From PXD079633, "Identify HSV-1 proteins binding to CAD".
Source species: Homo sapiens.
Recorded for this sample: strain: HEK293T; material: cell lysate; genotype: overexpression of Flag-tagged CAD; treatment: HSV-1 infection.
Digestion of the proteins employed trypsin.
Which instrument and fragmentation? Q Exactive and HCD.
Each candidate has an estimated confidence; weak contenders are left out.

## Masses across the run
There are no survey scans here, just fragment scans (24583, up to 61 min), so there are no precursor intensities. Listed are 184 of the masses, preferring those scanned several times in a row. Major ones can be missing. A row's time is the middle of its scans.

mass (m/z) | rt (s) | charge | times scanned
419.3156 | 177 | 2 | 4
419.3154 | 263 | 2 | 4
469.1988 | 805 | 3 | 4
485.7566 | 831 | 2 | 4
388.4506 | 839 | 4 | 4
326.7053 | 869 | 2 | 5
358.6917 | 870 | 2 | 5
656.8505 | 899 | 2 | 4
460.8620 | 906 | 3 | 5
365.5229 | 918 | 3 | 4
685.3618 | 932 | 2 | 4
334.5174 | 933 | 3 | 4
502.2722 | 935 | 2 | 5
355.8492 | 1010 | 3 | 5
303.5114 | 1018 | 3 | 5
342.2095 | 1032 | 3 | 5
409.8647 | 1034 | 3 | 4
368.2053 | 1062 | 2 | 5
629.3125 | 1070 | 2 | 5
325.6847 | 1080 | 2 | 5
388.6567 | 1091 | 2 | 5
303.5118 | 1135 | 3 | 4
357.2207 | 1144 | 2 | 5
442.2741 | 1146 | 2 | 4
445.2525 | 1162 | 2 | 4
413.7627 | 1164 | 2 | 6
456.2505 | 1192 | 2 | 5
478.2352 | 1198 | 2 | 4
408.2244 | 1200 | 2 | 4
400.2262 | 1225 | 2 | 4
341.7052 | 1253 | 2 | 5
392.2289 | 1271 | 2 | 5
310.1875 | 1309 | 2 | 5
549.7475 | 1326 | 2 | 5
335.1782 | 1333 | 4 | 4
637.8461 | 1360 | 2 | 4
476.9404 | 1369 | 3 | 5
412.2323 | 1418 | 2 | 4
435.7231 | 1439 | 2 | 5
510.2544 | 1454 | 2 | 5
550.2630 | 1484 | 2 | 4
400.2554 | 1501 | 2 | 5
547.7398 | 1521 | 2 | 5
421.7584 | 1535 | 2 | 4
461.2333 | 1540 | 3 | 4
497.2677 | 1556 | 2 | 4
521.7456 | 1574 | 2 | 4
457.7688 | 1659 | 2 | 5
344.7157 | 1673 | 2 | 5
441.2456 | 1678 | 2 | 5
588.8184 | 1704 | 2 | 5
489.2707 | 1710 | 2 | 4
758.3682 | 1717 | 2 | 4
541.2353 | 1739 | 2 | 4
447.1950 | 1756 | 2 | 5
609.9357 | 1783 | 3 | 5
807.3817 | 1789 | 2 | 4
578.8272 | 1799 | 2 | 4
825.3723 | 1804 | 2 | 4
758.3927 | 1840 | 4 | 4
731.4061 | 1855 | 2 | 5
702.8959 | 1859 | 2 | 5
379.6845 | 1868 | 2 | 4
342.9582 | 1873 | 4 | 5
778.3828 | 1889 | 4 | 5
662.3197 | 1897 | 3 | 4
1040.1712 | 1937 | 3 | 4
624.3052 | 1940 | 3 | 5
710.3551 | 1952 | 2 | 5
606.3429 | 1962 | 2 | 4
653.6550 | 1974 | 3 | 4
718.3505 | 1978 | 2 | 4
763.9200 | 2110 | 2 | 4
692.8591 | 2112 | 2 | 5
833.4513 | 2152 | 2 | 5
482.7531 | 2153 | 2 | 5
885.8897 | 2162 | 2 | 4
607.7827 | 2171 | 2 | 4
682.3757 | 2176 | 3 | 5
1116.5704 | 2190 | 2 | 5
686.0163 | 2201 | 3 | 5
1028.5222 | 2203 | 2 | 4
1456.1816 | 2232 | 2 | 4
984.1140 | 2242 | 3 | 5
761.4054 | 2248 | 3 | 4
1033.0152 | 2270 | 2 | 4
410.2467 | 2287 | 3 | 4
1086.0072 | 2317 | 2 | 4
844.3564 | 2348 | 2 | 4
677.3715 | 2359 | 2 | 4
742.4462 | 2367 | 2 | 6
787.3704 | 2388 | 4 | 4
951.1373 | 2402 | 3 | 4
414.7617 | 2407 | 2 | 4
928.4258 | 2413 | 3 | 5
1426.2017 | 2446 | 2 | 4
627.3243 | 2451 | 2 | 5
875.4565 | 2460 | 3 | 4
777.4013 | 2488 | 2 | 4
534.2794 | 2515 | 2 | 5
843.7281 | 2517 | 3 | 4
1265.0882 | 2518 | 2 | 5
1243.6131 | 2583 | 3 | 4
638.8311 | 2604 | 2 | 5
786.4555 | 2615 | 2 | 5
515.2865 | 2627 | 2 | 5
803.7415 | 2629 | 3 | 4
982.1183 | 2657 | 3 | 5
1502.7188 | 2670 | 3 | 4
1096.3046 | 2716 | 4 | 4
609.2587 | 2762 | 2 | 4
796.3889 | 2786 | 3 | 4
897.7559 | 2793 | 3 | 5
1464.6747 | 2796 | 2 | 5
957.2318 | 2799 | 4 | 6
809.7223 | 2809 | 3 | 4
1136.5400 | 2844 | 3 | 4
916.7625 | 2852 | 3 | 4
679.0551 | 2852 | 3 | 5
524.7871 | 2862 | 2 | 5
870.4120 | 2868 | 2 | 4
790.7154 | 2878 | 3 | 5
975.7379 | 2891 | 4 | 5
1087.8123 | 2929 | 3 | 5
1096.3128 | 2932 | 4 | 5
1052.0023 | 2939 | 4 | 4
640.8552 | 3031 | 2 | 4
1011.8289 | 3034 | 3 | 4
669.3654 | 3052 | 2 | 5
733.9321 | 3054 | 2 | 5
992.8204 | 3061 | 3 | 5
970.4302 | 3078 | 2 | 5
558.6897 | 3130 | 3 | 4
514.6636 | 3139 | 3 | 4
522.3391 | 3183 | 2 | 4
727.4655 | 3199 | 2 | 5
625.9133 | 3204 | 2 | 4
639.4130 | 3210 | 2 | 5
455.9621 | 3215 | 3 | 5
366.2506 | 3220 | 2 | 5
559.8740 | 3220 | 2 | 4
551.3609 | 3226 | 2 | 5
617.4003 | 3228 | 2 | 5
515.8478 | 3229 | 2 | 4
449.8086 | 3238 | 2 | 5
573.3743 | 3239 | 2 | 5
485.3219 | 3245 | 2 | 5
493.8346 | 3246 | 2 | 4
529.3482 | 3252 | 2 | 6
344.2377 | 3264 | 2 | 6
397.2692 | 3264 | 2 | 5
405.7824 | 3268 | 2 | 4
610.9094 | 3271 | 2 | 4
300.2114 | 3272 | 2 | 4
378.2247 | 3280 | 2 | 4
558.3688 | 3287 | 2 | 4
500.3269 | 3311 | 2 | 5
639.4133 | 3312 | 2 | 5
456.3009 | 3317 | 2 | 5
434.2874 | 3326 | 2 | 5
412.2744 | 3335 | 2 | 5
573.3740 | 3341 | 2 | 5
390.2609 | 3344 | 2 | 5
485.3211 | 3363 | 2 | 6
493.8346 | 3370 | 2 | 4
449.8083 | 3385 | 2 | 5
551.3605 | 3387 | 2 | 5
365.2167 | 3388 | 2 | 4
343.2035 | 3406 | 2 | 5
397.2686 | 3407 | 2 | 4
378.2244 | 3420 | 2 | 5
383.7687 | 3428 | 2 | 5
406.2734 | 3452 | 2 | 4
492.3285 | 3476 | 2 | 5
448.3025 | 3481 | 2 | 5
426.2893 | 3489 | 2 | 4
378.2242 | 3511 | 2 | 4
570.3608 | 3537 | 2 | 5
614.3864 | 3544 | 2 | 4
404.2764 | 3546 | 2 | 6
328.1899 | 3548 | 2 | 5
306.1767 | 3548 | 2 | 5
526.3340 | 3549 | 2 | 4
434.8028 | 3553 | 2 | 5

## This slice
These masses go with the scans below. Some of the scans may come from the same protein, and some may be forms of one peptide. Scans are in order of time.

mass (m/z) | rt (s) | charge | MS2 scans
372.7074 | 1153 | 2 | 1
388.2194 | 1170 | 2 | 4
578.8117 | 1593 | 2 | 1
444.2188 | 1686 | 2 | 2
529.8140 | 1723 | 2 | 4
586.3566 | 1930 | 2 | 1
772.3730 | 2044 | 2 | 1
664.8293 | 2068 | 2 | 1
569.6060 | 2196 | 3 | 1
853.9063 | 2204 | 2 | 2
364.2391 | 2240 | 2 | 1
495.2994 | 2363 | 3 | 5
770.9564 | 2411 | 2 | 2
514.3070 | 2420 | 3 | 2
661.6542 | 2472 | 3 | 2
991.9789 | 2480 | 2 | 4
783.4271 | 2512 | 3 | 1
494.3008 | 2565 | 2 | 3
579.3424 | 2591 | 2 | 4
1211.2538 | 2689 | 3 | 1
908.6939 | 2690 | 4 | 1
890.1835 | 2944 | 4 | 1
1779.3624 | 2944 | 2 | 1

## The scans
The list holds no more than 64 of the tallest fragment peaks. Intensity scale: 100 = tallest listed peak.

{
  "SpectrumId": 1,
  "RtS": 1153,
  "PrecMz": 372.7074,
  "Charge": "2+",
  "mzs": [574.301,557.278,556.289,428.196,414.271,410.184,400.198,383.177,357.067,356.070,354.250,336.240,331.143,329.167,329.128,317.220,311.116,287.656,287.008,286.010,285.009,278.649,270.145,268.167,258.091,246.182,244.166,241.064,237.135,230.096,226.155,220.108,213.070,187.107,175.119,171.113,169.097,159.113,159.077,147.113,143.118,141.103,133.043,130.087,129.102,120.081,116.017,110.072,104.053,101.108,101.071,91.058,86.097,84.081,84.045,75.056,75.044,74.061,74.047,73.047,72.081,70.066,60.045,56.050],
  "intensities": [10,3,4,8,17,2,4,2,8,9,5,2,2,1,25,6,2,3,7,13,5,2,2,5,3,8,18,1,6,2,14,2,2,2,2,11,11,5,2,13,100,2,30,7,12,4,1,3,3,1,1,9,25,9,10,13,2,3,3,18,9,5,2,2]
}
Peak annotations: 147.113 y1 +K, 246.182 y2 +V, 317.220 y3 +A, 414.271 y4 +P, 574.301 y5 +C[Carbamidomethyl], 287.656 y5++, 171.113 b2 +GI, 331.143 b3 +C[Carbamidomethyl], 428.196 b4 +P, 129.102 y1-H2O, 130.087 y1-NH3, 557.278 y5-NH3, 410.184 b4-H2O, 143.118 a2, 141.103 int. PA-CO, 169.097 int. PA, 230.096 int. C[Carbamidomethyl]P-CO, 258.091 int. C[Carbamidomethyl]P, 268.167 int. PAV, 329.128 int. C[Carbamidomethyl]PA, 70.066 Imm-P, 72.081 Imm-V, 84.081 Imm-K-NH3, 86.097 Imm-L/I, 101.108 Imm-K, 133.043 Imm-C(cam)
Peptide: GIC[Carbamidomethyl]PAVK - fairly high
From: Multifunctional protein CAD (CAD, P27708)

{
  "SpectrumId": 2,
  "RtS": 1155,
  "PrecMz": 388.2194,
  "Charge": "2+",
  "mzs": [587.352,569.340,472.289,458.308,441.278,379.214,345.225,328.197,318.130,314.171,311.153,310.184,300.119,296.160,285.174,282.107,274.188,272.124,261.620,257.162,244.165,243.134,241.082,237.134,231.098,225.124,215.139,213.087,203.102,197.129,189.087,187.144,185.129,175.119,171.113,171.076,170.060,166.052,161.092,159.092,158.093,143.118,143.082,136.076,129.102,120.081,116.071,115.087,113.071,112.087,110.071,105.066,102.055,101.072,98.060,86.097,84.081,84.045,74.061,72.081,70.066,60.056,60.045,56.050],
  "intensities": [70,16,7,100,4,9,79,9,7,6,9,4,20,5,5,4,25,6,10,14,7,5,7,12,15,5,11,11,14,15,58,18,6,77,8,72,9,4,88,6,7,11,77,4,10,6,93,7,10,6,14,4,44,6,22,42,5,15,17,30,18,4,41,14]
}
Peak annotations: 175.119 y1 +R, 274.188 y2 +V, 345.225 y3 +A, 458.308 y4 +L, 587.352 y5 +E, 189.087 b2 +ST, 318.130 b3 +E, 158.093 y1-NH3, 257.162 y2-NH3, 328.197 y3-NH3, 441.278 y4-NH3, 569.340 y5-H2O, 285.174 y5-H2O++, 171.076 b2-H2O, 300.119 b3-H2O, 60.045 a1, 161.092 a2, 379.214 p-H2O++, 143.118 int. AV-CO, 171.113 int. AV, 185.129 int. LA, 203.102 int. TE-CO, 213.087 int. TE-H2O, 215.139 int. EL-CO, 225.124 int. EL-H2O, 231.098 int. TE, 243.134 int. EL, 296.160 int. ELA-H2O, 314.171 int. ELA, 72.081 Imm-V, 74.061 Imm-T, 84.045 Imm-E-H2O, 86.097 Imm-L/I, 102.055 Imm-E, 112.087 Imm-R-NH3
Peptide: STELAVR - high
From: Multifunctional protein CAD (CAD, P27708)

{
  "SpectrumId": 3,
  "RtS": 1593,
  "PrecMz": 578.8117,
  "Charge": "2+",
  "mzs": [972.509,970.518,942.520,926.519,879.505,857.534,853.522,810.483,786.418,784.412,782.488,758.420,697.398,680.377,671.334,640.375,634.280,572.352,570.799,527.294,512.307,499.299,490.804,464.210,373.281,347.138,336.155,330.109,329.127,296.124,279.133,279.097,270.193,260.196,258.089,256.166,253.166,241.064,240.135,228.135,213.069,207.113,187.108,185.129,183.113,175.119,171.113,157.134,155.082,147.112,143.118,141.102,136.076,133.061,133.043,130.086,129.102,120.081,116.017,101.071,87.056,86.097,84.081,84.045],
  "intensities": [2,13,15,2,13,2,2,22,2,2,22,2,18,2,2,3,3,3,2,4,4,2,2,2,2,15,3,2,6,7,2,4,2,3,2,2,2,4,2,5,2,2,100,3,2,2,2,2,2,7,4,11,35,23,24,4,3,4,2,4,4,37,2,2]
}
Peak annotations: 187.108 y2 +PA, 347.138 y3 +C[Carbamidomethyl], 270.193 b2 +LR, 527.294 b4 +QE, 640.375 b5 +L, 697.398 b6 +G, 810.483 b7 +I, 970.518 b8 +C[Carbamidomethyl], 329.127 y3-H2O, 253.166 b2-NH3, 680.377 b6-NH3, 499.299 a4, 782.488 a7, 942.520 a8, 143.118 int. LG-CO, 171.113 int. LG, 258.089 int. C[Carbamidomethyl]P, 84.045 Imm-E-H2O, 86.097 Imm-L/I, 101.071 Imm-Q, 133.043 Imm-C(cam)
Peptide: LRQELGIC[Carbamidomethyl]PA - high
From: Multifunctional protein CAD (CAD, P27708)

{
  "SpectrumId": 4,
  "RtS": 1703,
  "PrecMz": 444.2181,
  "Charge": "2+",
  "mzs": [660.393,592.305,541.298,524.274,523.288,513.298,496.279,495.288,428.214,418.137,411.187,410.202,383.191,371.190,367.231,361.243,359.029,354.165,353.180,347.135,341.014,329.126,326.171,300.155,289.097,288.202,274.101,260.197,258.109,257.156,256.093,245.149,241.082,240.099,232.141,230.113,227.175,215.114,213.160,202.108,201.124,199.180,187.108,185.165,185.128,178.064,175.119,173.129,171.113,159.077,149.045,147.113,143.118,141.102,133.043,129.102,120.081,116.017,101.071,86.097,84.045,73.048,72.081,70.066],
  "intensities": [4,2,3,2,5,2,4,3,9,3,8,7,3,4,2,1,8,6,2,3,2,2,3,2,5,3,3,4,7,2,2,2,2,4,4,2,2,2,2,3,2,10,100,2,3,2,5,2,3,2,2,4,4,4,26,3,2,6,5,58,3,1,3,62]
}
Against scan 3, this peptide measures about 269.19 Da lighter. Recurring here: scan 3's y2 and y3. Moved by the same mass: scan 3's b4 to 258.109 (b2 here), b5 to 371.190 (b3 here), b6 to 428.214 (b4 here), b7 to 541.298 (b5 here).
Peak annotations: 187.108 y2 +PA, 347.135 y3 +C[Carbamidomethyl], 258.109 b2 +QE, 371.190 b3 +L, 428.214 b4 +G, 541.298 b5 +I, 329.126 y3-H2O, 240.099 b2-H2O, 241.082 b2-NH3, 353.180 b3-H2O, 354.165 b3-NH3, 410.202 b4-H2O, 411.187 b4-NH3, 523.288 b5-H2O, 524.274 b5-NH3, 101.071 a1, 230.113 a2, 143.118 int. LG-CO, 171.113 int. LG, 300.155 int. ELG, 70.066 Imm-P, 84.045 Imm-E-H2O, 86.097 Imm-L/I, 133.043 Imm-C(cam)
Peptide: QELGIC[Carbamidomethyl]PA - fairly high
From: Multifunctional protein CAD (CAD, P27708)

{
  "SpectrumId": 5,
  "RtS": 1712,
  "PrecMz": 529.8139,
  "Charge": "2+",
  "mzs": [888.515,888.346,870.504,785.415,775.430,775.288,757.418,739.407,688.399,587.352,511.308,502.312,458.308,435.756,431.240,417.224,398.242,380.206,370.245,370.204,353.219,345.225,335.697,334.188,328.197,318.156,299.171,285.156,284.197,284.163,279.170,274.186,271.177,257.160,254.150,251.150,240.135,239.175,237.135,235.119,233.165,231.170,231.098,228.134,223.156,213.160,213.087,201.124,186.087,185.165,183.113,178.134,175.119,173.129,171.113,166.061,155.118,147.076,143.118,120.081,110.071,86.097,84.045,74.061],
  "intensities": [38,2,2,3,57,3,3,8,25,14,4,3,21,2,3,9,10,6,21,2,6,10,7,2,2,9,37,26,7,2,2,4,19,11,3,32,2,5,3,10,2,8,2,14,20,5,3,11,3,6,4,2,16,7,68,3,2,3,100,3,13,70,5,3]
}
Against scan 2, the neutral mass is about 283.19 Da heavier. The peaks in common include that scan's y1, y2, y3, y4 and y5.
Peak annotations: 175.119 y1 +R, 274.186 y2 +V, 345.225 y3 +A, 458.308 y4 +L, 587.352 y5 +E, 688.399 y6 +T, 775.430 y7 +S, 888.515 y8 +L, 171.113 b2 +AV, 284.197 b3 +L, 257.160 y2-NH3, 328.197 y3-NH3, 335.697 y6-H2O++, 757.418 y7-H2O, 870.504 y8-H2O, 435.756 y8-H2O++, 353.219 b4-H2O, 143.118 a2, 173.129 int. LS-CO, 183.113 int. LS-H2O, 185.165 int. VL-CO, 201.124 int. LS, 213.087 int. TE-H2O, 213.160 int. VL, 231.098 int. TE, 74.061 Imm-T, 84.045 Imm-E-H2O, 86.097 Imm-L/I
Peptide: AVLSTELAVR - high
From: Multifunctional protein CAD (CAD, P27708)

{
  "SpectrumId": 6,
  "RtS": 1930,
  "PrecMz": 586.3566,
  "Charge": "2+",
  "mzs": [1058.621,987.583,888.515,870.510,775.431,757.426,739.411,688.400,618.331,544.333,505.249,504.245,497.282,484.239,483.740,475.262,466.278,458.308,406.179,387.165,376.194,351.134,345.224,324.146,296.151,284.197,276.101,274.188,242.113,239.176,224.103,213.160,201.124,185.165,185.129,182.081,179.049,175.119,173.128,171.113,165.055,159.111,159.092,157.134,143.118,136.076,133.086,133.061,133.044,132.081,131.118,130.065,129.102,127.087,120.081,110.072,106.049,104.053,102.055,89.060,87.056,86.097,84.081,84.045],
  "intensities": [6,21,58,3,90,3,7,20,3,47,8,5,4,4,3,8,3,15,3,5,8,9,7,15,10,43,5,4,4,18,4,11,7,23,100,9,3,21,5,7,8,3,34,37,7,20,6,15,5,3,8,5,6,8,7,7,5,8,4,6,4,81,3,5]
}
Relative to scan 5, the neutral mass is about 113.09 Da heavier. The peaks in common include scan 5's y1, y2, y3, y4, y6, y7 and y8. Shifted by that mass: that scan's b2 to 284.197 (b3 here).
Peak annotations: 175.119 y1 +R, 274.188 y2 +V, 345.224 y3 +A, 458.308 y4 +L, 688.400 y6 +TE, 775.431 y7 +S, 888.515 y8 +L, 987.583 y9 +V, 1058.621 y10 +A, 185.129 b2 +LA, 284.197 b3 +V, 757.426 y7-H2O, 870.510 y8-H2O, 157.134 a2, 143.118 int. AV-CO, 171.113 int. AV, 173.128 int. LS-CO, 185.165 int. VL-CO, 201.124 int. LS, 213.160 int. VL, 84.045 Imm-E-H2O, 86.097 Imm-L/I, 102.055 Imm-E
Peptide: LAVLSTELAVR - high
From: Multifunctional protein CAD (CAD, P27708)

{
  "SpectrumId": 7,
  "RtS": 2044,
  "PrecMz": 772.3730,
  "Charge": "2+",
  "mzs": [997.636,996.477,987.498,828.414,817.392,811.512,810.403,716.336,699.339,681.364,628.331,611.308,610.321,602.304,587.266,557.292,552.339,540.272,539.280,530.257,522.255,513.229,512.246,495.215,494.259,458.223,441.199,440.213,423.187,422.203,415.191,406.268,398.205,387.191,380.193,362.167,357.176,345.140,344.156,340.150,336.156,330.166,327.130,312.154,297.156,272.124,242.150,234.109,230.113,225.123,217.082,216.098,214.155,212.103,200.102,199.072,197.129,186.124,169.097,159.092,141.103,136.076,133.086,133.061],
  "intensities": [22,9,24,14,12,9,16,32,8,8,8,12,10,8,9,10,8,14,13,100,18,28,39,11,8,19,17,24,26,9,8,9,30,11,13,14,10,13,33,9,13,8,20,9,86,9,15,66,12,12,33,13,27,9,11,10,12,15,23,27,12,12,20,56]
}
Peak annotations: 133.061 y1 +N, 234.109 y2 +T, 362.167 y3 +Q, 530.257 y5 +PA, 716.336 y6 +W, 242.150 b2 +QI, 357.176 b3 +D, 458.223 b4 +T, 557.292 b5 +V, 628.331 b6 +A, 828.414 b8 +AE, 216.098 y2-H2O, 217.082 y2-NH3, 344.156 y3-H2O, 345.140 y3-NH3, 415.191 y4-H2O, 512.246 y5-H2O, 513.229 y5-NH3, 225.123 b2-NH3, 340.150 b3-NH3, 440.213 b4-H2O, 441.199 b4-NH3, 539.280 b5-H2O, 540.272 b5-NH3, 610.321 b6-H2O, 611.308 b6-NH3, 810.403 b8-H2O, 996.477 b9-H2O, 214.155 a2, 141.103 int. PA-CO, 169.097 int. PA, 200.102 int. AQ, 212.103 int. QT-H2O, 230.113 int. QT, 272.124 int. AAE, 297.156 int. PAQ, 312.154 int. IDT-H2O, 330.166 int. IDT, 398.205 int. PAQT, 159.092 Imm-W
Peptide: QIDTVAAEWPAQTN - high
From: Multifunctional protein CAD (CAD, P27708)

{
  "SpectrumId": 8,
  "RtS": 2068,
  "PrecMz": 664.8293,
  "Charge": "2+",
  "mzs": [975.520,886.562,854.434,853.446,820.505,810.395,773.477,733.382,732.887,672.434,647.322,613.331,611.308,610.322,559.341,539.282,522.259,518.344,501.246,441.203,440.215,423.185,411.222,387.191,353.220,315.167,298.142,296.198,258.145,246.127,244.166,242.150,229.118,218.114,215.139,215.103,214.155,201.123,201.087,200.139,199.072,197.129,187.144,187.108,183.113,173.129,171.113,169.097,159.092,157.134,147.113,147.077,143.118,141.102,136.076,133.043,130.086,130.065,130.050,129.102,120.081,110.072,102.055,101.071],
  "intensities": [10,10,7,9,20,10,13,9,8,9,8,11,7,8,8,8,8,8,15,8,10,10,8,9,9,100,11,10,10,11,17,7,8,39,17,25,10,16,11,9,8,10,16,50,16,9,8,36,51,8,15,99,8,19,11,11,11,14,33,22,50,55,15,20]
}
Against scan 7, the neutral mass is about 215.09 Da lighter. The peaks in common include scan 7's b2. Shifted by that mass: that scan's y3 to 147.077 (y1 here), y5 to 315.167 (y3 here), y6 to 501.246 (y4 here).
Peak annotations: 147.077 y1 +Q, 218.114 y2 +A, 315.167 y3 +P, 501.246 y4 +W, 242.150 b2 +QI, 130.050 y1-NH3, 201.087 y2-NH3, 298.142 y3-NH3, 440.215 b4-H2O, 441.203 b4-NH3, 539.282 b5-H2O, 610.322 b6-H2O, 611.308 b6-NH3, 810.395 b8-H2O, 101.071 a1, 214.155 a2, 387.191 int. DTVA, 102.055 Imm-E, 159.092 Imm-W
Peptide: QIDTVAAEWPAQ - fairly high
From: Multifunctional protein CAD (CAD, P27708)

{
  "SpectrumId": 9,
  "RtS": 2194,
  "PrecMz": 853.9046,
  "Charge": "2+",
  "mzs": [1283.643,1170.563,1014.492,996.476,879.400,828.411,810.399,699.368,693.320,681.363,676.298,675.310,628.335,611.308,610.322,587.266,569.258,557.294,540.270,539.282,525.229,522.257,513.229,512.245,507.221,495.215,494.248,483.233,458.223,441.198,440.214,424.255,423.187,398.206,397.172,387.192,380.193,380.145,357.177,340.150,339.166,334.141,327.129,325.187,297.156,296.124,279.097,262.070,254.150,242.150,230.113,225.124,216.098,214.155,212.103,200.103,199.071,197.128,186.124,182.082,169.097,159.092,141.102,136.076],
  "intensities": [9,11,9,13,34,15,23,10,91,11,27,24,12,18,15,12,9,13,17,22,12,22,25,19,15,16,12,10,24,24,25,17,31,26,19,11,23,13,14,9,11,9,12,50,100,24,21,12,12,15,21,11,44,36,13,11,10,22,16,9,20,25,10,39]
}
Compared with scan 7, this peptide measures about 163.06 Da heavier. Shared peaks include that scan's b2, b3, b4, b5, b6 and b8. Shifted by that mass: scan 7's y1 to 296.124 (y2 here), y2 to 397.172 (y3 here), y3 to 525.229 (y4 here), y5 to 693.320 (y6 here), y6 to 879.400 (y7 here).
Peak annotations: 182.082 y1 +Y, 296.124 y2 +N, 397.172 y3 +T, 525.229 y4 +Q, 693.320 y6 +PA, 879.400 y7 +W, 242.150 b2 +QI, 357.177 b3 +D, 458.223 b4 +T, 557.294 b5 +V, 628.335 b6 +A, 699.368 b7 +A, 828.411 b8 +E, 1014.492 b9 +W, 279.097 y2-NH3, 380.145 y3-NH3, 507.221 y4-H2O, 675.310 y6-H2O, 676.298 y6-NH3, 225.124 b2-NH3, 339.166 b3-H2O, 340.150 b3-NH3, 440.214 b4-H2O, 441.198 b4-NH3, 539.282 b5-H2O, 540.270 b5-NH3, 610.322 b6-H2O, 611.308 b6-NH3, 681.363 b7-H2O, 810.399 b8-H2O, 996.476 b9-H2O, 214.155 a2, 141.102 int. PA-CO, 169.097 int. PA, 200.103 int. AQ, 212.103 int. QT-H2O, 216.098 int. TN, 230.113 int. QT, 297.156 int. PAQ, 398.206 int. PAQT, 483.233 int. WPAQ, 512.245 int. PAQTN, 136.076 Imm-Y, 159.092 Imm-W
Peptide: QIDTVAAEWPAQTNY - high
From: Multifunctional protein CAD (CAD, P27708)

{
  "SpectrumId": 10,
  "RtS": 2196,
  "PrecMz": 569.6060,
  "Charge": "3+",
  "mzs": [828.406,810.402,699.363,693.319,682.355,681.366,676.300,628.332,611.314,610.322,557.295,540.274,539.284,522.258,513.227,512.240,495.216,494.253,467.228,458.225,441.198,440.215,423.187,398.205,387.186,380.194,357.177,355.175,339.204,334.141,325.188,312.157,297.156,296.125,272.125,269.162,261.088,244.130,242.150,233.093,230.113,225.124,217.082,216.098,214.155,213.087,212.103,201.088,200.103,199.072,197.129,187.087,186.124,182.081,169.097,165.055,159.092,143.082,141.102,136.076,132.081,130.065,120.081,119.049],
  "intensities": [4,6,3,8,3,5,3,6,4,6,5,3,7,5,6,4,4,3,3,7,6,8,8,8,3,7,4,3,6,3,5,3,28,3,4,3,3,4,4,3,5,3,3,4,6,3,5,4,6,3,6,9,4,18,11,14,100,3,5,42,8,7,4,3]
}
Same neutral mass as scan 9, at another charge and at about the same time. Shared peaks include scan 9's b4, b5, b6, b7, b8, y1, y2 and y6.
Peak annotations: 182.081 y1 +Y, 296.125 y2 +N, 693.319 y6, 242.150 b2 +QI, 357.177 b3 +D, 458.225 b4 +T, 557.295 b5 +V, 628.332 b6 +A, 699.363 b7 +A, 828.406 b8 +E, 676.300 y6-NH3, 225.124 b2-NH3, 440.215 b4-H2O, 441.198 b4-NH3, 539.284 b5-H2O, 610.322 b6-H2O, 810.402 b8-H2O, 214.155 a2, 141.102 int. PA-CO, 143.082 int. AA, 169.097 int. PA, 199.072 int. DT-H2O, 200.103 int. AQ, 201.088 int. AE, 212.103 int. QT-H2O, 216.098 int. TN, 217.082 int. DT, 230.113 int. QT, 272.125 int. AAE, 297.156 int. PAQ, 355.175 int. WPA, 387.186 int. DTVA, 398.205 int. PAQT, 136.076 Imm-Y, 159.092 Imm-W
Peptide: QIDTVAAEWPAQTNY - high
From: Multifunctional protein CAD (CAD, P27708)

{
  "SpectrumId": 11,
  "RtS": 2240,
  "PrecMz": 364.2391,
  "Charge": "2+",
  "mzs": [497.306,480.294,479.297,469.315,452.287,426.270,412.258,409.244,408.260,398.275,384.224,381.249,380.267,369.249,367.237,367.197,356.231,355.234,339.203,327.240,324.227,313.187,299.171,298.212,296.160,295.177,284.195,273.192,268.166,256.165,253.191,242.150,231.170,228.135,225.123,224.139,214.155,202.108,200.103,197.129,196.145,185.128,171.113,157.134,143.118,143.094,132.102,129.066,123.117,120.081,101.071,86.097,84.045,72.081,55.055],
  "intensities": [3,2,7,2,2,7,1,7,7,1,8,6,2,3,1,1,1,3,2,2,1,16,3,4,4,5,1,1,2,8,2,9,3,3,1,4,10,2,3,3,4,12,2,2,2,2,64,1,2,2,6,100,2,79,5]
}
Peak annotations: 132.102 y1 +L, 231.170 y2 +V, 242.150 b2 +QI, 313.187 b3 +A, 426.270 b4 +L, 497.306 b5 +A, 284.195 y3-H2O, 224.139 b2-H2O, 225.123 b2-NH3, 295.177 b3-H2O, 296.160 b3-NH3, 408.260 b4-H2O, 409.244 b4-NH3, 479.297 b5-H2O, 101.071 a1, 214.155 a2, 398.275 a4, 469.315 a5, 355.234 p-H2O++, 143.118 int. AV-CO, 157.134 int. IA-CO, 171.113 int. AV, 185.128 int. IA, 256.165 int. ALA, 298.212 int. IAL, 369.249 int. IALA, 72.081 Imm-V, 84.045 Imm-Q-NH3, 86.097 Imm-L/I
Peptide: QIALAVL - fairly high
From: Multifunctional protein CAD (CAD, P27708) (or a close relative)

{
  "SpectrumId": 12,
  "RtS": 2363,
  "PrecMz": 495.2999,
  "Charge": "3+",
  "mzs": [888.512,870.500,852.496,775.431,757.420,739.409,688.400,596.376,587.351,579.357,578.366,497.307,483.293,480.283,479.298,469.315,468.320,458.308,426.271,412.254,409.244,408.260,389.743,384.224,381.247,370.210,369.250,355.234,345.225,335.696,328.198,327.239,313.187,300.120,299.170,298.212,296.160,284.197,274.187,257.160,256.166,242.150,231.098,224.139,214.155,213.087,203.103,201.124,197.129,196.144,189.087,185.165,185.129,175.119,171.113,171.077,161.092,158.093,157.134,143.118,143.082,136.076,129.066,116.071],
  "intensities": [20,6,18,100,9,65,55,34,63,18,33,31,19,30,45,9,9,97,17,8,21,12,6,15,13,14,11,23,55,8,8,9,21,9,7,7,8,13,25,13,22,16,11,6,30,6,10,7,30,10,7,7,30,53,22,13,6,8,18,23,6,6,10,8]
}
Against scan 6, the neutral mass is about 312.18 Da heavier. Recurring here: scan 6's y1, y2, y3, y4, y6, y7 and y8. Moved by the same mass: scan 6's b2 to 497.307 (b5 here), b3 to 596.376 (b6 here).
Peak annotations: 175.119 y1 +R, 274.187 y2 +V, 345.225 y3 +A, 458.308 y4 +L, 587.351 y5 +E, 688.400 y6 +T, 775.431 y7 +S, 888.512 y8 +L, 242.150 b2 +QI, 313.187 b3 +A, 426.271 b4 +L, 497.307 b5 +A, 596.376 b6 +V, 158.093 y1-NH3, 257.160 y2-NH3, 328.198 y3-NH3, 335.696 y6-H2O++, 757.420 y7-H2O, 870.500 y8-H2O, 224.139 b2-H2O, 296.160 b3-NH3, 408.260 b4-H2O, 409.244 b4-NH3, 479.298 b5-H2O, 480.283 b5-NH3, 578.366 b6-H2O, 214.155 a2, 469.315 a5, 143.118 int. AV-CO, 157.134 int. IA-CO, 161.092 int. ST-CO, 171.077 int. ST-H2O, 171.113 int. AV, 185.129 int. IA, 189.087 int. ST, 201.124 int. LS, 203.103 int. TE-CO, 213.087 int. TE-H2O, 231.098 int. TE, 256.166 int. ALA, 284.197 int. LAV, 298.212 int. IAL, 355.234 int. ALAV, 369.250 int. IALA
Peptide: QIALAVLSTELAVR - high
From: Multifunctional protein CAD (CAD, P27708)

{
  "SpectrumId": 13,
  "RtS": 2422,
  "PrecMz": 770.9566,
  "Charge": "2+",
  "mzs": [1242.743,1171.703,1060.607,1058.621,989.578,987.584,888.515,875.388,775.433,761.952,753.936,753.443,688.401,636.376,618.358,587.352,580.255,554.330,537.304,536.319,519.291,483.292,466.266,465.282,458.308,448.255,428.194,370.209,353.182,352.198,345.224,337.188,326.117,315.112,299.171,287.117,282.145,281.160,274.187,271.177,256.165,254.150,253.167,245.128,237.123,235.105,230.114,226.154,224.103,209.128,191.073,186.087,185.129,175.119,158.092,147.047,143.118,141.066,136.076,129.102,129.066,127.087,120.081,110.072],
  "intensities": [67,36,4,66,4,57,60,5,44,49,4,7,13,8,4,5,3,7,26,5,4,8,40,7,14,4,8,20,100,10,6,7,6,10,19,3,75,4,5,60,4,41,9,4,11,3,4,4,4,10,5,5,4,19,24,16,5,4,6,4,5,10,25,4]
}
Peak annotations: no ion series assigned
Peptide: unknown

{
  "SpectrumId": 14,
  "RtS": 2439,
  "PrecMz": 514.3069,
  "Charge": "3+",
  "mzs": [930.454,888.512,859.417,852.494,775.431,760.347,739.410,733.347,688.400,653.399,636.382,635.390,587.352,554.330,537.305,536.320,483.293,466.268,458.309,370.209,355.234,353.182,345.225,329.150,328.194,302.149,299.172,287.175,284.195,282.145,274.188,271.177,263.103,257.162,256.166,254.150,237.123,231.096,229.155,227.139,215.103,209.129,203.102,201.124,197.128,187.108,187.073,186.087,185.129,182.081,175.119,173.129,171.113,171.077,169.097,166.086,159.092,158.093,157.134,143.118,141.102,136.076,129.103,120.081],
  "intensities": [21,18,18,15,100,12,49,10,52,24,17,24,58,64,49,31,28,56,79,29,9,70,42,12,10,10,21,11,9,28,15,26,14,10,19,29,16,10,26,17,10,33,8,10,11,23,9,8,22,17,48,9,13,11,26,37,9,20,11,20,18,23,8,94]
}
Relative to scan 12, the neutral mass is about 57.02 Da heavier. Shared peaks include that scan's y1, y2, y3, y4, y5, y6, y7 and y8. Moved by the same mass: scan 12's b2 to 299.172, b3 to 370.209, b4 to 483.293, b5 to 554.330, b6 to 653.399.
Peak annotations: 175.119 y1 +R, 274.188 y2 +V, 345.225 y3 +A, 458.309 y4 +L, 587.352 y5 +E, 688.400 y6 +T, 775.431 y7 +S, 888.512 y8 +L, 186.087 b1 +[Carbamidomethyl]-Q, 299.172 b2 +I, 370.209 b3 +A, 483.293 b4 +L, 554.330 b5 +A, 653.399 b6 +V, 257.162 y2-NH3, 328.194 y3-NH3, 282.145 b2-NH3, 353.182 b3-NH3, 466.268 b4-NH3, 536.320 b5-H2O, 537.305 b5-NH3, 635.390 b6-H2O, 158.093 a1, 271.177 a2, 143.118 int. AV-CO, 157.134 int. IA-CO, 171.113 int. AV, 173.129 int. LS-CO, 185.129 int. IA, 201.124 int. LS, 203.102 int. TE-CO, 231.096 int. TE, 256.166 int. ALA, 284.195 int. LAV, 355.234 int. ALAV
Peptide: [Carbamidomethyl]-QIALAVLSTELAVR - medium
From: Multifunctional protein CAD (CAD, P27708), if the peptide is right

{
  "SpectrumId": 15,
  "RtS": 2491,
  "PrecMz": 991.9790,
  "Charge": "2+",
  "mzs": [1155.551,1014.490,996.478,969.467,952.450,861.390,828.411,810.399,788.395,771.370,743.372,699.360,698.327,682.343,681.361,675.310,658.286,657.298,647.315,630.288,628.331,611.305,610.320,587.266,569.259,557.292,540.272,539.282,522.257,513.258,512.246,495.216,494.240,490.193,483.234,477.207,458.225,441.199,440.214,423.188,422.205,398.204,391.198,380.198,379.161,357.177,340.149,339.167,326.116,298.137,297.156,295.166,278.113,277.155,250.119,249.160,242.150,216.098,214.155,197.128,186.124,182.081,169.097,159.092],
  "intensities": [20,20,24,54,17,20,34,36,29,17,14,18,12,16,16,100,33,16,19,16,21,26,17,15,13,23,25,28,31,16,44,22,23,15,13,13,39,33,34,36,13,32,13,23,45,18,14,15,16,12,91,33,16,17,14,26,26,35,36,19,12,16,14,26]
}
Against scan 10, the neutral mass is about 276.15 Da heavier. The peaks in common include scan 10's b2, b3, b4, b5, b6, b8 and y1. Moved by the same mass: that scan's y6 to 969.467 (y8 here).
Peak annotations: 182.081 y1 +Y, 295.166 y2 +L, 969.467 y8, 1155.551 y9 +W, 242.150 b2 +QI, 357.177 b3 +D, 458.225 b4 +T, 557.292 b5 +V, 628.331 b6 +A, 828.411 b8 +AE, 1014.490 b9 +W, 277.155 y2-H2O, 952.450 y8-NH3, 339.167 b3-H2O, 340.149 b3-NH3, 440.214 b4-H2O, 441.199 b4-NH3, 539.282 b5-H2O, 540.272 b5-NH3, 610.320 b6-H2O, 611.305 b6-NH3, 681.361 b7-H2O, 682.343 b7-NH3, 810.399 b8-H2O, 996.478 b9-H2O, 214.155 a2, 169.097 int. PA, 216.098 int. TN, 250.119 int. NY-CO, 278.113 int. NY, 297.156 int. PAQ, 379.161 int. TNY, 391.198 int. NYL, 398.204 int. PAQT, 483.234 int. WPAQ, 512.246 int. PAQTN, 675.310 int. PAQTNY, 159.092 Imm-W
Peptide: QIDTVAAEWPAQTNYLY - fairly high; else QIDTVAAEWPAQTYNLY - very low
Two adjacent residues could be the other way round.
From: Multifunctional protein CAD (CAD, P27708)

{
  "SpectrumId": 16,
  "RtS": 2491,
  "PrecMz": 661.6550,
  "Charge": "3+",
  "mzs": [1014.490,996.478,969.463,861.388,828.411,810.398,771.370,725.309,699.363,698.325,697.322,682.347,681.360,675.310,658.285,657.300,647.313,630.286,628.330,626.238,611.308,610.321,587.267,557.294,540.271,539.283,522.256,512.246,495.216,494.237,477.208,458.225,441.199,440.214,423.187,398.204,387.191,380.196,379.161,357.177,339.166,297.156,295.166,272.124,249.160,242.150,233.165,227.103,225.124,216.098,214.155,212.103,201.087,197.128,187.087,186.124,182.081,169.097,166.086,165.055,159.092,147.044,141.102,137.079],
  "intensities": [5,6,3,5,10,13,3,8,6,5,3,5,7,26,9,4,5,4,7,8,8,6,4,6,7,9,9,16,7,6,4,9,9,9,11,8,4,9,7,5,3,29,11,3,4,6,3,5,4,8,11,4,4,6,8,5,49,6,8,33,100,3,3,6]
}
The same neutral mass as scan 15, at another charge and at about the same time. The peaks in common include scan 15's b4, b5, b6, b8, b9, y1, y2 and y8.
Peak annotations: 182.081 y1 +Y, 295.166 y2 +L, 969.463 y8, 242.150 b2 +QI, 357.177 b3 +D, 458.225 b4 +T, 557.294 b5 +V, 628.330 b6 +A, 699.363 b7 +A, 828.411 b8 +E, 1014.490 b9 +W, 225.124 b2-NH3, 339.166 b3-H2O, 440.214 b4-H2O, 441.199 b4-NH3, 539.283 b5-H2O, 540.271 b5-NH3, 610.321 b6-H2O, 611.308 b6-NH3, 681.360 b7-H2O, 682.347 b7-NH3, 810.398 b8-H2O, 996.478 b9-H2O, 214.155 a2, 141.102 int. PA-CO, 169.097 int. PA, 201.087 int. AE, 216.098 int. TN, 272.124 int. AAE, 297.156 int. PAQ, 379.161 int. TNY, 398.204 int. PAQT, 512.246 int. PAQTN, 675.310 int. PAQTNY, 159.092 Imm-W
Peptide: QIDTVAAEWPAQTNYLY - fairly high
From: Multifunctional protein CAD (CAD, P27708)

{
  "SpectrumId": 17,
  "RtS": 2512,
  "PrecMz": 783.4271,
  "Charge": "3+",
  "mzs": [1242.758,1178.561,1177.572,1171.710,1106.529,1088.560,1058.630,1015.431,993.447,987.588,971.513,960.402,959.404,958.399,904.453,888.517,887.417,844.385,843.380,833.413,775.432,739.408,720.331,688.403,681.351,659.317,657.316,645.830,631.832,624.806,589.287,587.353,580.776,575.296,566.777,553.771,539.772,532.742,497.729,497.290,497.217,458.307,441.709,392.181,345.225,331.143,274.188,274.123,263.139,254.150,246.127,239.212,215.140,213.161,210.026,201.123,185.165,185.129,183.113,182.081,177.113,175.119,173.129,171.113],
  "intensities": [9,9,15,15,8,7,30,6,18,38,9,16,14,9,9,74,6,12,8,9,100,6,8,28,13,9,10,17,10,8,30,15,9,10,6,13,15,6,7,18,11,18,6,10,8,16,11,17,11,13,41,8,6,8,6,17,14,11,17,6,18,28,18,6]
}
Against scan 12, this peptide measures about 864.38 Da heavier. The peaks in common include scan 12's y1, y2, y3, y4, y5, y6, y7 and y8. Moved by the same mass: that scan's b2 to 1106.529 (b9 here), b3 to 1177.572 (b10 here).
Peak annotations: 175.119 y1 +R, 274.188 y2 +V, 345.225 y3 +A, 458.307 y4 +L, 587.353 y5 +E, 688.403 y6 +T, 775.432 y7 +S, 888.517 y8 +L, 987.588 y9 +V, 1058.630 y10 +A, 1171.710 y11 +L, 1242.758 y12 +A, 274.123 b2 +C[Carbamidomethyl]L, 331.143 b3 +G, 993.447 b8, 1106.529 b9 +I, 553.771 b9++, 1177.572 b10 +A, 589.287 b10++, 645.830 b11++ +L, 681.351 b12++ +A, 580.776 b10-NH3++, 246.127 a2, 171.113 int. LG, 173.129 int. LS-CO, 183.113 int. LS-H2O, 185.129 int. IA, 185.165 int. VL-CO, 201.123 int. LS, 213.161 int. VL
Peptide: C[Carbamidomethyl]LGFSDK[Carbamidomethyl]QIALAVLSTELAVR - low; else C[Carbamidomethyl]LGFSD[Carbamidomethyl]KQIALAVLSTELAVR - very low
Positional isomers that this scan does not fully resolve.
From: Multifunctional protein CAD (CAD, P27708), if the peptide is right

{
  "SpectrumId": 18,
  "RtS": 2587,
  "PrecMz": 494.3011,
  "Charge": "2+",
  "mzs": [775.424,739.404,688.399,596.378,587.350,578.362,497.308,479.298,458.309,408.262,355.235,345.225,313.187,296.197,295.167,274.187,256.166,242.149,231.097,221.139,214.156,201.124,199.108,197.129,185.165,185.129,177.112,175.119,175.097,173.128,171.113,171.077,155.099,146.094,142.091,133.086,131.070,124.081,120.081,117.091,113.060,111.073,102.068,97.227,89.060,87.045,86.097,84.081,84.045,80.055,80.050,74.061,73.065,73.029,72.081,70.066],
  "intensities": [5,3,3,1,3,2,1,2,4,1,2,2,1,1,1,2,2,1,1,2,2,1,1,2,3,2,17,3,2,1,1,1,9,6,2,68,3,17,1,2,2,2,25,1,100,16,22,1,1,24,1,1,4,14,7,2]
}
Compared with scan 5, the neutral mass is about 71.03 Da lighter. Recurring here: scan 5's y1, y2, y3, y4, y5, y6 and y7.
Peak annotations: 175.119 y1 +R, 274.187 y2 +V, 345.225 y3 +A, 458.309 y4 +L, 587.350 y5 +E, 688.399 y6 +T, 775.424 y7 +S, 185.165 a2, 72.081 Imm-V, 74.061 Imm-T, 84.045 Imm-E-H2O, 86.097 Imm-L/I
Peptide: VLSTELAVR - fairly high
From: Multifunctional protein CAD (CAD, P27708)

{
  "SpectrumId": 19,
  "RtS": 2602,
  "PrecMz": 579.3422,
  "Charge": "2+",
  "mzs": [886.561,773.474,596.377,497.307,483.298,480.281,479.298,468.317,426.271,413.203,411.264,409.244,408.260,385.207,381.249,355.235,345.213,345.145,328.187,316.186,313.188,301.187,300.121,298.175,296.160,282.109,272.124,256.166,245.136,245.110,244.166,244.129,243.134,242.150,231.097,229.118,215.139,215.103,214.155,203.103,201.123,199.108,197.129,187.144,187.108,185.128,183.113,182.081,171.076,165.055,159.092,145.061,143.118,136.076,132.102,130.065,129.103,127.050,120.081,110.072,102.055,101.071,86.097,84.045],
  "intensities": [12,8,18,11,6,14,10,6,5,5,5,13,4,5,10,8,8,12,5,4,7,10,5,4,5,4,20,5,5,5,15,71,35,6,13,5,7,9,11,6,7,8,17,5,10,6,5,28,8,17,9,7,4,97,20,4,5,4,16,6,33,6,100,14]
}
Relative to scan 12, the neutral mass is about 326.21 Da lighter. The peaks in common include scan 12's b2, b3, b4, b5 and b6. Moved by the same mass: that scan's y4 to 132.102 (y1 here).
Peak annotations: 132.102 y1 +L, 242.150 b2 +QI, 313.188 b3 +A, 426.271 b4 +L, 497.307 b5 +A, 596.377 b6 +V, 243.134 y2-H2O, 296.160 b3-NH3, 408.260 b4-H2O, 409.244 b4-NH3, 479.298 b5-H2O, 480.281 b5-NH3, 101.071 a1, 214.155 a2, 256.166 int. ALA, 355.235 int. ALAV, 84.045 Imm-E-H2O, 86.097 Imm-L/I, 102.055 Imm-E
Peptide: QIALAVLSTEL - high
From: Multifunctional protein CAD (CAD, P27708)

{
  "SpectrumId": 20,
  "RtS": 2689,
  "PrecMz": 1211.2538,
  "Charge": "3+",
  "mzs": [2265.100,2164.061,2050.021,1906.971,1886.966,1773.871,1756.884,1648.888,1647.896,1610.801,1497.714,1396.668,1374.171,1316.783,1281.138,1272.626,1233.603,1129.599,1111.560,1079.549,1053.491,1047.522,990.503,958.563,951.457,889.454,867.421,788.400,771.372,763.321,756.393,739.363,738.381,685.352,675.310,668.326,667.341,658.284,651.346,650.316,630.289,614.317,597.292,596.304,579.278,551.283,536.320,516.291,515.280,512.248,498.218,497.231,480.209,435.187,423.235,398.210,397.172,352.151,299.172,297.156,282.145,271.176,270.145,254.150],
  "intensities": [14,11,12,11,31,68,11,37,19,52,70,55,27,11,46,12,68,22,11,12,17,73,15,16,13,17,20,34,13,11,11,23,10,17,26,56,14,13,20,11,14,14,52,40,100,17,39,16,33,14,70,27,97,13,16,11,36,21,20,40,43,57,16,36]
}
Peak annotations: no ion series assigned
Peptide: unknown

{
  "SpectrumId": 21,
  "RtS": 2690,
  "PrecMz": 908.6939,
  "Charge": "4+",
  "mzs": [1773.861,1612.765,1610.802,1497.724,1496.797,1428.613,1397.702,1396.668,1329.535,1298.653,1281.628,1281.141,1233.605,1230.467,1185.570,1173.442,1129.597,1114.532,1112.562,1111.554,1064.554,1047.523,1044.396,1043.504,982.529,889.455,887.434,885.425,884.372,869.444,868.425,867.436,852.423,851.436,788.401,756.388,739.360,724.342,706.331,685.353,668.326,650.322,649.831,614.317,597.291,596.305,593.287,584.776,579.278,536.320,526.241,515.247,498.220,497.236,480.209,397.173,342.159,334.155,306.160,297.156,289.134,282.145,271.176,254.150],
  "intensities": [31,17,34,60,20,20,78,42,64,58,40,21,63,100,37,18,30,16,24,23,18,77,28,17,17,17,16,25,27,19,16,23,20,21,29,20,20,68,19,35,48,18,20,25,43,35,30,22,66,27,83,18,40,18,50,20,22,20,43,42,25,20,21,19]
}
Peak annotations: 536.320 y4, 788.401 y6 +HD, 889.455 y7 +T, 297.156 y7+++, 1047.523 y9 +GT, 1233.605 y10 +W, 1396.668 y11 +Y, 1497.724 y12 +T, 1610.802 y13 +L, 1773.861 y14 +Y, 887.434 y14++, 1281.141 y21++, 515.247 b4, 614.317 b5 +V, 685.353 b6 +A, 756.388 b7 +A, 885.425 b8 +E, 397.173 b3-NH3, 497.236 b4-H2O, 498.220 b4-NH3, 596.305 b5-H2O, 597.291 b5-NH3, 668.326 b6-NH3, 739.360 b7-NH3
Peptide: QID[Carbamidomethyl]TVAAEWPAQTNYLYLTYWGTTHDLTFR - very low; else [Carbamidomethyl]-QIDTVAAEWPAQTNYLYLTYWGTTHDLTFR - very low
Positional isomers that this scan does not fully resolve.
From: Multifunctional protein CAD (CAD, P27708), if the peptide is right

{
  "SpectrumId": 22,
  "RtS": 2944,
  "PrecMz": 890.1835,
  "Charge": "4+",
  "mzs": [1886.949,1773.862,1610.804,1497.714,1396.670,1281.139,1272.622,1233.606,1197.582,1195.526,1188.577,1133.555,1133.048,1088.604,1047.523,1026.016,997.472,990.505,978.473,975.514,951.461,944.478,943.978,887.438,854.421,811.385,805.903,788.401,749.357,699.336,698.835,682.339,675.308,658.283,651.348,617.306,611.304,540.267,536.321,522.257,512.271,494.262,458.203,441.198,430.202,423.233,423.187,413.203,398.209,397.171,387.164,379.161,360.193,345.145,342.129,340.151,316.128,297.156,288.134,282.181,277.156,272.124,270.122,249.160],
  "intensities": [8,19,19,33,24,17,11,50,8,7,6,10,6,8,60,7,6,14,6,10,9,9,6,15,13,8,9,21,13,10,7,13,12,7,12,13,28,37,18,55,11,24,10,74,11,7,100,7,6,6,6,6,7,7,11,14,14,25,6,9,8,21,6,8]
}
Peak annotations: 423.233 y3 +TFR, 536.321 y4 +L, 651.348 y5 +D, 788.401 y6 +H, 297.156 y7+++ +T, 990.505 y8 +T, 1047.523 y9 +G, 1233.606 y10 +W, 617.306 y10++, 1396.670 y11 +Y, 698.835 y11++, 1497.714 y12 +T, 749.357 y12++, 1610.804 y13 +L, 805.903 y13++, 1773.862 y14 +Y, 887.438 y14++, 1886.949 y15 +L, 943.978 y15++, 1133.048 y18++ +TNY, 1281.139 y21++ +PAQ, 854.421 y21+++, 340.151 b3 +[Gln->pyro-Glu]-QID, 441.198 b4 +T, 540.267 b5 +V, 611.304 b6 +A, 682.339 b7 +A, 811.385 b8 +E, 997.472 b9 +W, 1188.577 y19-NH3++, 1272.622 y21-NH3++, 423.187 b4-H2O, 522.257 b5-H2O, 413.203 a4, 512.271 a5, 249.160 int. YL-CO, 272.124 int. AAE, 277.156 int. YL, 288.134 int. EW-CO, 316.128 int. EW, 379.161 int. TNY, 387.164 int. AEW, 458.203 int. AAEW, 675.308 int. PAQTNY, 699.336 y11++ M+1, 944.478 y15++ M+1, 1133.555 y18++ M+1
Peptide: [Gln->pyro-Glu]-QIDTVAAEWPAQTNYLYLTYWGTTHDLTFR - high
From: Multifunctional protein CAD (CAD, P27708)

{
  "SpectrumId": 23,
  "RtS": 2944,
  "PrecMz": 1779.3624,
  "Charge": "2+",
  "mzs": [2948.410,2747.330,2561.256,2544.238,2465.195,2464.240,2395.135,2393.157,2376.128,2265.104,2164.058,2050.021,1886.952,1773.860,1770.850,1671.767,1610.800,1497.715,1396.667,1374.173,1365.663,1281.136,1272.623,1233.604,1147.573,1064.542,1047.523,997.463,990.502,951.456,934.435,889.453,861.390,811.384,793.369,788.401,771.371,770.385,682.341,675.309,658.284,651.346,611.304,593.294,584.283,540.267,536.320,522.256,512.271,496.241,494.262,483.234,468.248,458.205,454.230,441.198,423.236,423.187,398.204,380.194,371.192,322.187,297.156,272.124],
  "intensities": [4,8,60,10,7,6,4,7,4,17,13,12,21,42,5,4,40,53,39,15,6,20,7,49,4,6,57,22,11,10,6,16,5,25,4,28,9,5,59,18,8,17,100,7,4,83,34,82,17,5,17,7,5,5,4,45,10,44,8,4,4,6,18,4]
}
The same neutral mass as scan 22, in a different charge state and at about the same time. The peaks in common include scan 22's y9, y10, y11, y12, y13, y14, y15 and y21++.
Peak annotations: 322.187 y2 +FR, 423.236 y3 +T, 536.320 y4 +L, 651.346 y5 +D, 788.401 y6 +H, 889.453 y7 +T, 990.502 y8 +T, 1047.523 y9 +G, 1233.604 y10 +W, 1396.667 y11 +Y, 1497.715 y12 +T, 1610.800 y13 +L, 1773.860 y14 +Y, 1886.952 y15 +L, 2050.021 y16 +Y, 2164.058 y17 +N, 2265.104 y18 +T, 2393.157 y19 +Q, 2561.256 y21 +PA, 1281.136 y21++, 2747.330 y22 +W, 1374.173 y22++, 441.198 b4, 540.267 b5 +V, 611.304 b6 +A, 682.341 b7 +A, 811.384 b8 +E, 997.463 b9 +W, 1671.767 b15, 2376.128 y19-NH3, 2544.238 y21-NH3, 1272.623 y21-NH3++, 1365.663 y22-NH3++, 423.187 b4-H2O, 522.256 b5-H2O, 593.294 b6-H2O, 793.369 b8-H2O, 512.271 a5, 1770.850 p-NH3++, 272.124 int. AAE, 297.156 int. PAQ, 371.192 int. VAAE, 398.204 int. PAQT, 458.205 int. AAEW, 483.234 int. WPAQ, 675.309 int. PAQTNY
Peptide: [Gln->pyro-Glu]-QIDTVAAEWPAQTNYLYLTYWGTTHDLTFR - high
From: Multifunctional protein CAD (CAD, P27708)

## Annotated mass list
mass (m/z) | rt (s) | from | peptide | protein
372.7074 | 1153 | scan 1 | GIC[Carbamidomethyl]PAVK | CAD
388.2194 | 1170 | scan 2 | STELAVR | CAD
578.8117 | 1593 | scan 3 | LRQELGIC[Carbamidomethyl]PA | CAD
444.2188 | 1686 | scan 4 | QELGIC[Carbamidomethyl]PA | CAD
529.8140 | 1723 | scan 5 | AVLSTELAVR | CAD
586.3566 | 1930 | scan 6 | LAVLSTELAVR | CAD
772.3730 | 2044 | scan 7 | QIDTVAAEWPAQTN | CAD
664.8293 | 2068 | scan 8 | QIDTVAAEWPAQ | CAD
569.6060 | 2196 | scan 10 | QIDTVAAEWPAQTNY | CAD
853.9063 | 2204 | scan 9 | QIDTVAAEWPAQTNY | CAD
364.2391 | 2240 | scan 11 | QIALAVL | CAD (or a close relative)
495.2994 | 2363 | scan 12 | QIALAVLSTELAVR | CAD
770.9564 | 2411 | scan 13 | no label | -
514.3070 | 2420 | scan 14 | [Carbamidomethyl]-QIALAVLSTELAVR (uncertain) | CAD, if the peptide is right
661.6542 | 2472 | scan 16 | QIDTVAAEWPAQTNYLY | CAD
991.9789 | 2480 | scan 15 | QIDTVAAEWPAQTNYLY | CAD
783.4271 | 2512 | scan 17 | C[Carbamidomethyl]LGFSDK[Carbamidomethyl]QIALAVLSTELAVR (uncertain) | CAD, if the peptide is right
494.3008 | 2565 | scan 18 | VLSTELAVR | CAD
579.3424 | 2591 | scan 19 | QIALAVLSTEL | CAD
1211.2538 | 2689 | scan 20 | no label | -
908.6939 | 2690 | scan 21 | QID[Carbamidomethyl]TVAAEWPAQTNYLYLTYWGTTHDLTFR (only a guess) | CAD, if the peptide is right
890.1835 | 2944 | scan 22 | [Gln->pyro-Glu]-QIDTVAAEWPAQTNYLYLTYWGTTHDLTFR | CAD
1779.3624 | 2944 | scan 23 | [Gln->pyro-Glu]-QIDTVAAEWPAQTNYLYLTYWGTTHDLTFR | CAD

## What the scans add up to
- Scans 1, 2, 3, 4, 5, 6, 7, 8, 9, 10, 11, 12, 15, 16, 18, 19, 22 and 23: 15 peptides of Multifunctional protein CAD (CAD, P27708). These scans cover residues 875-888 and 890-931 of its 2225 residues. 1 of the peptides could also come from a close relative. Scans 14, 17 and 21 may belong here too.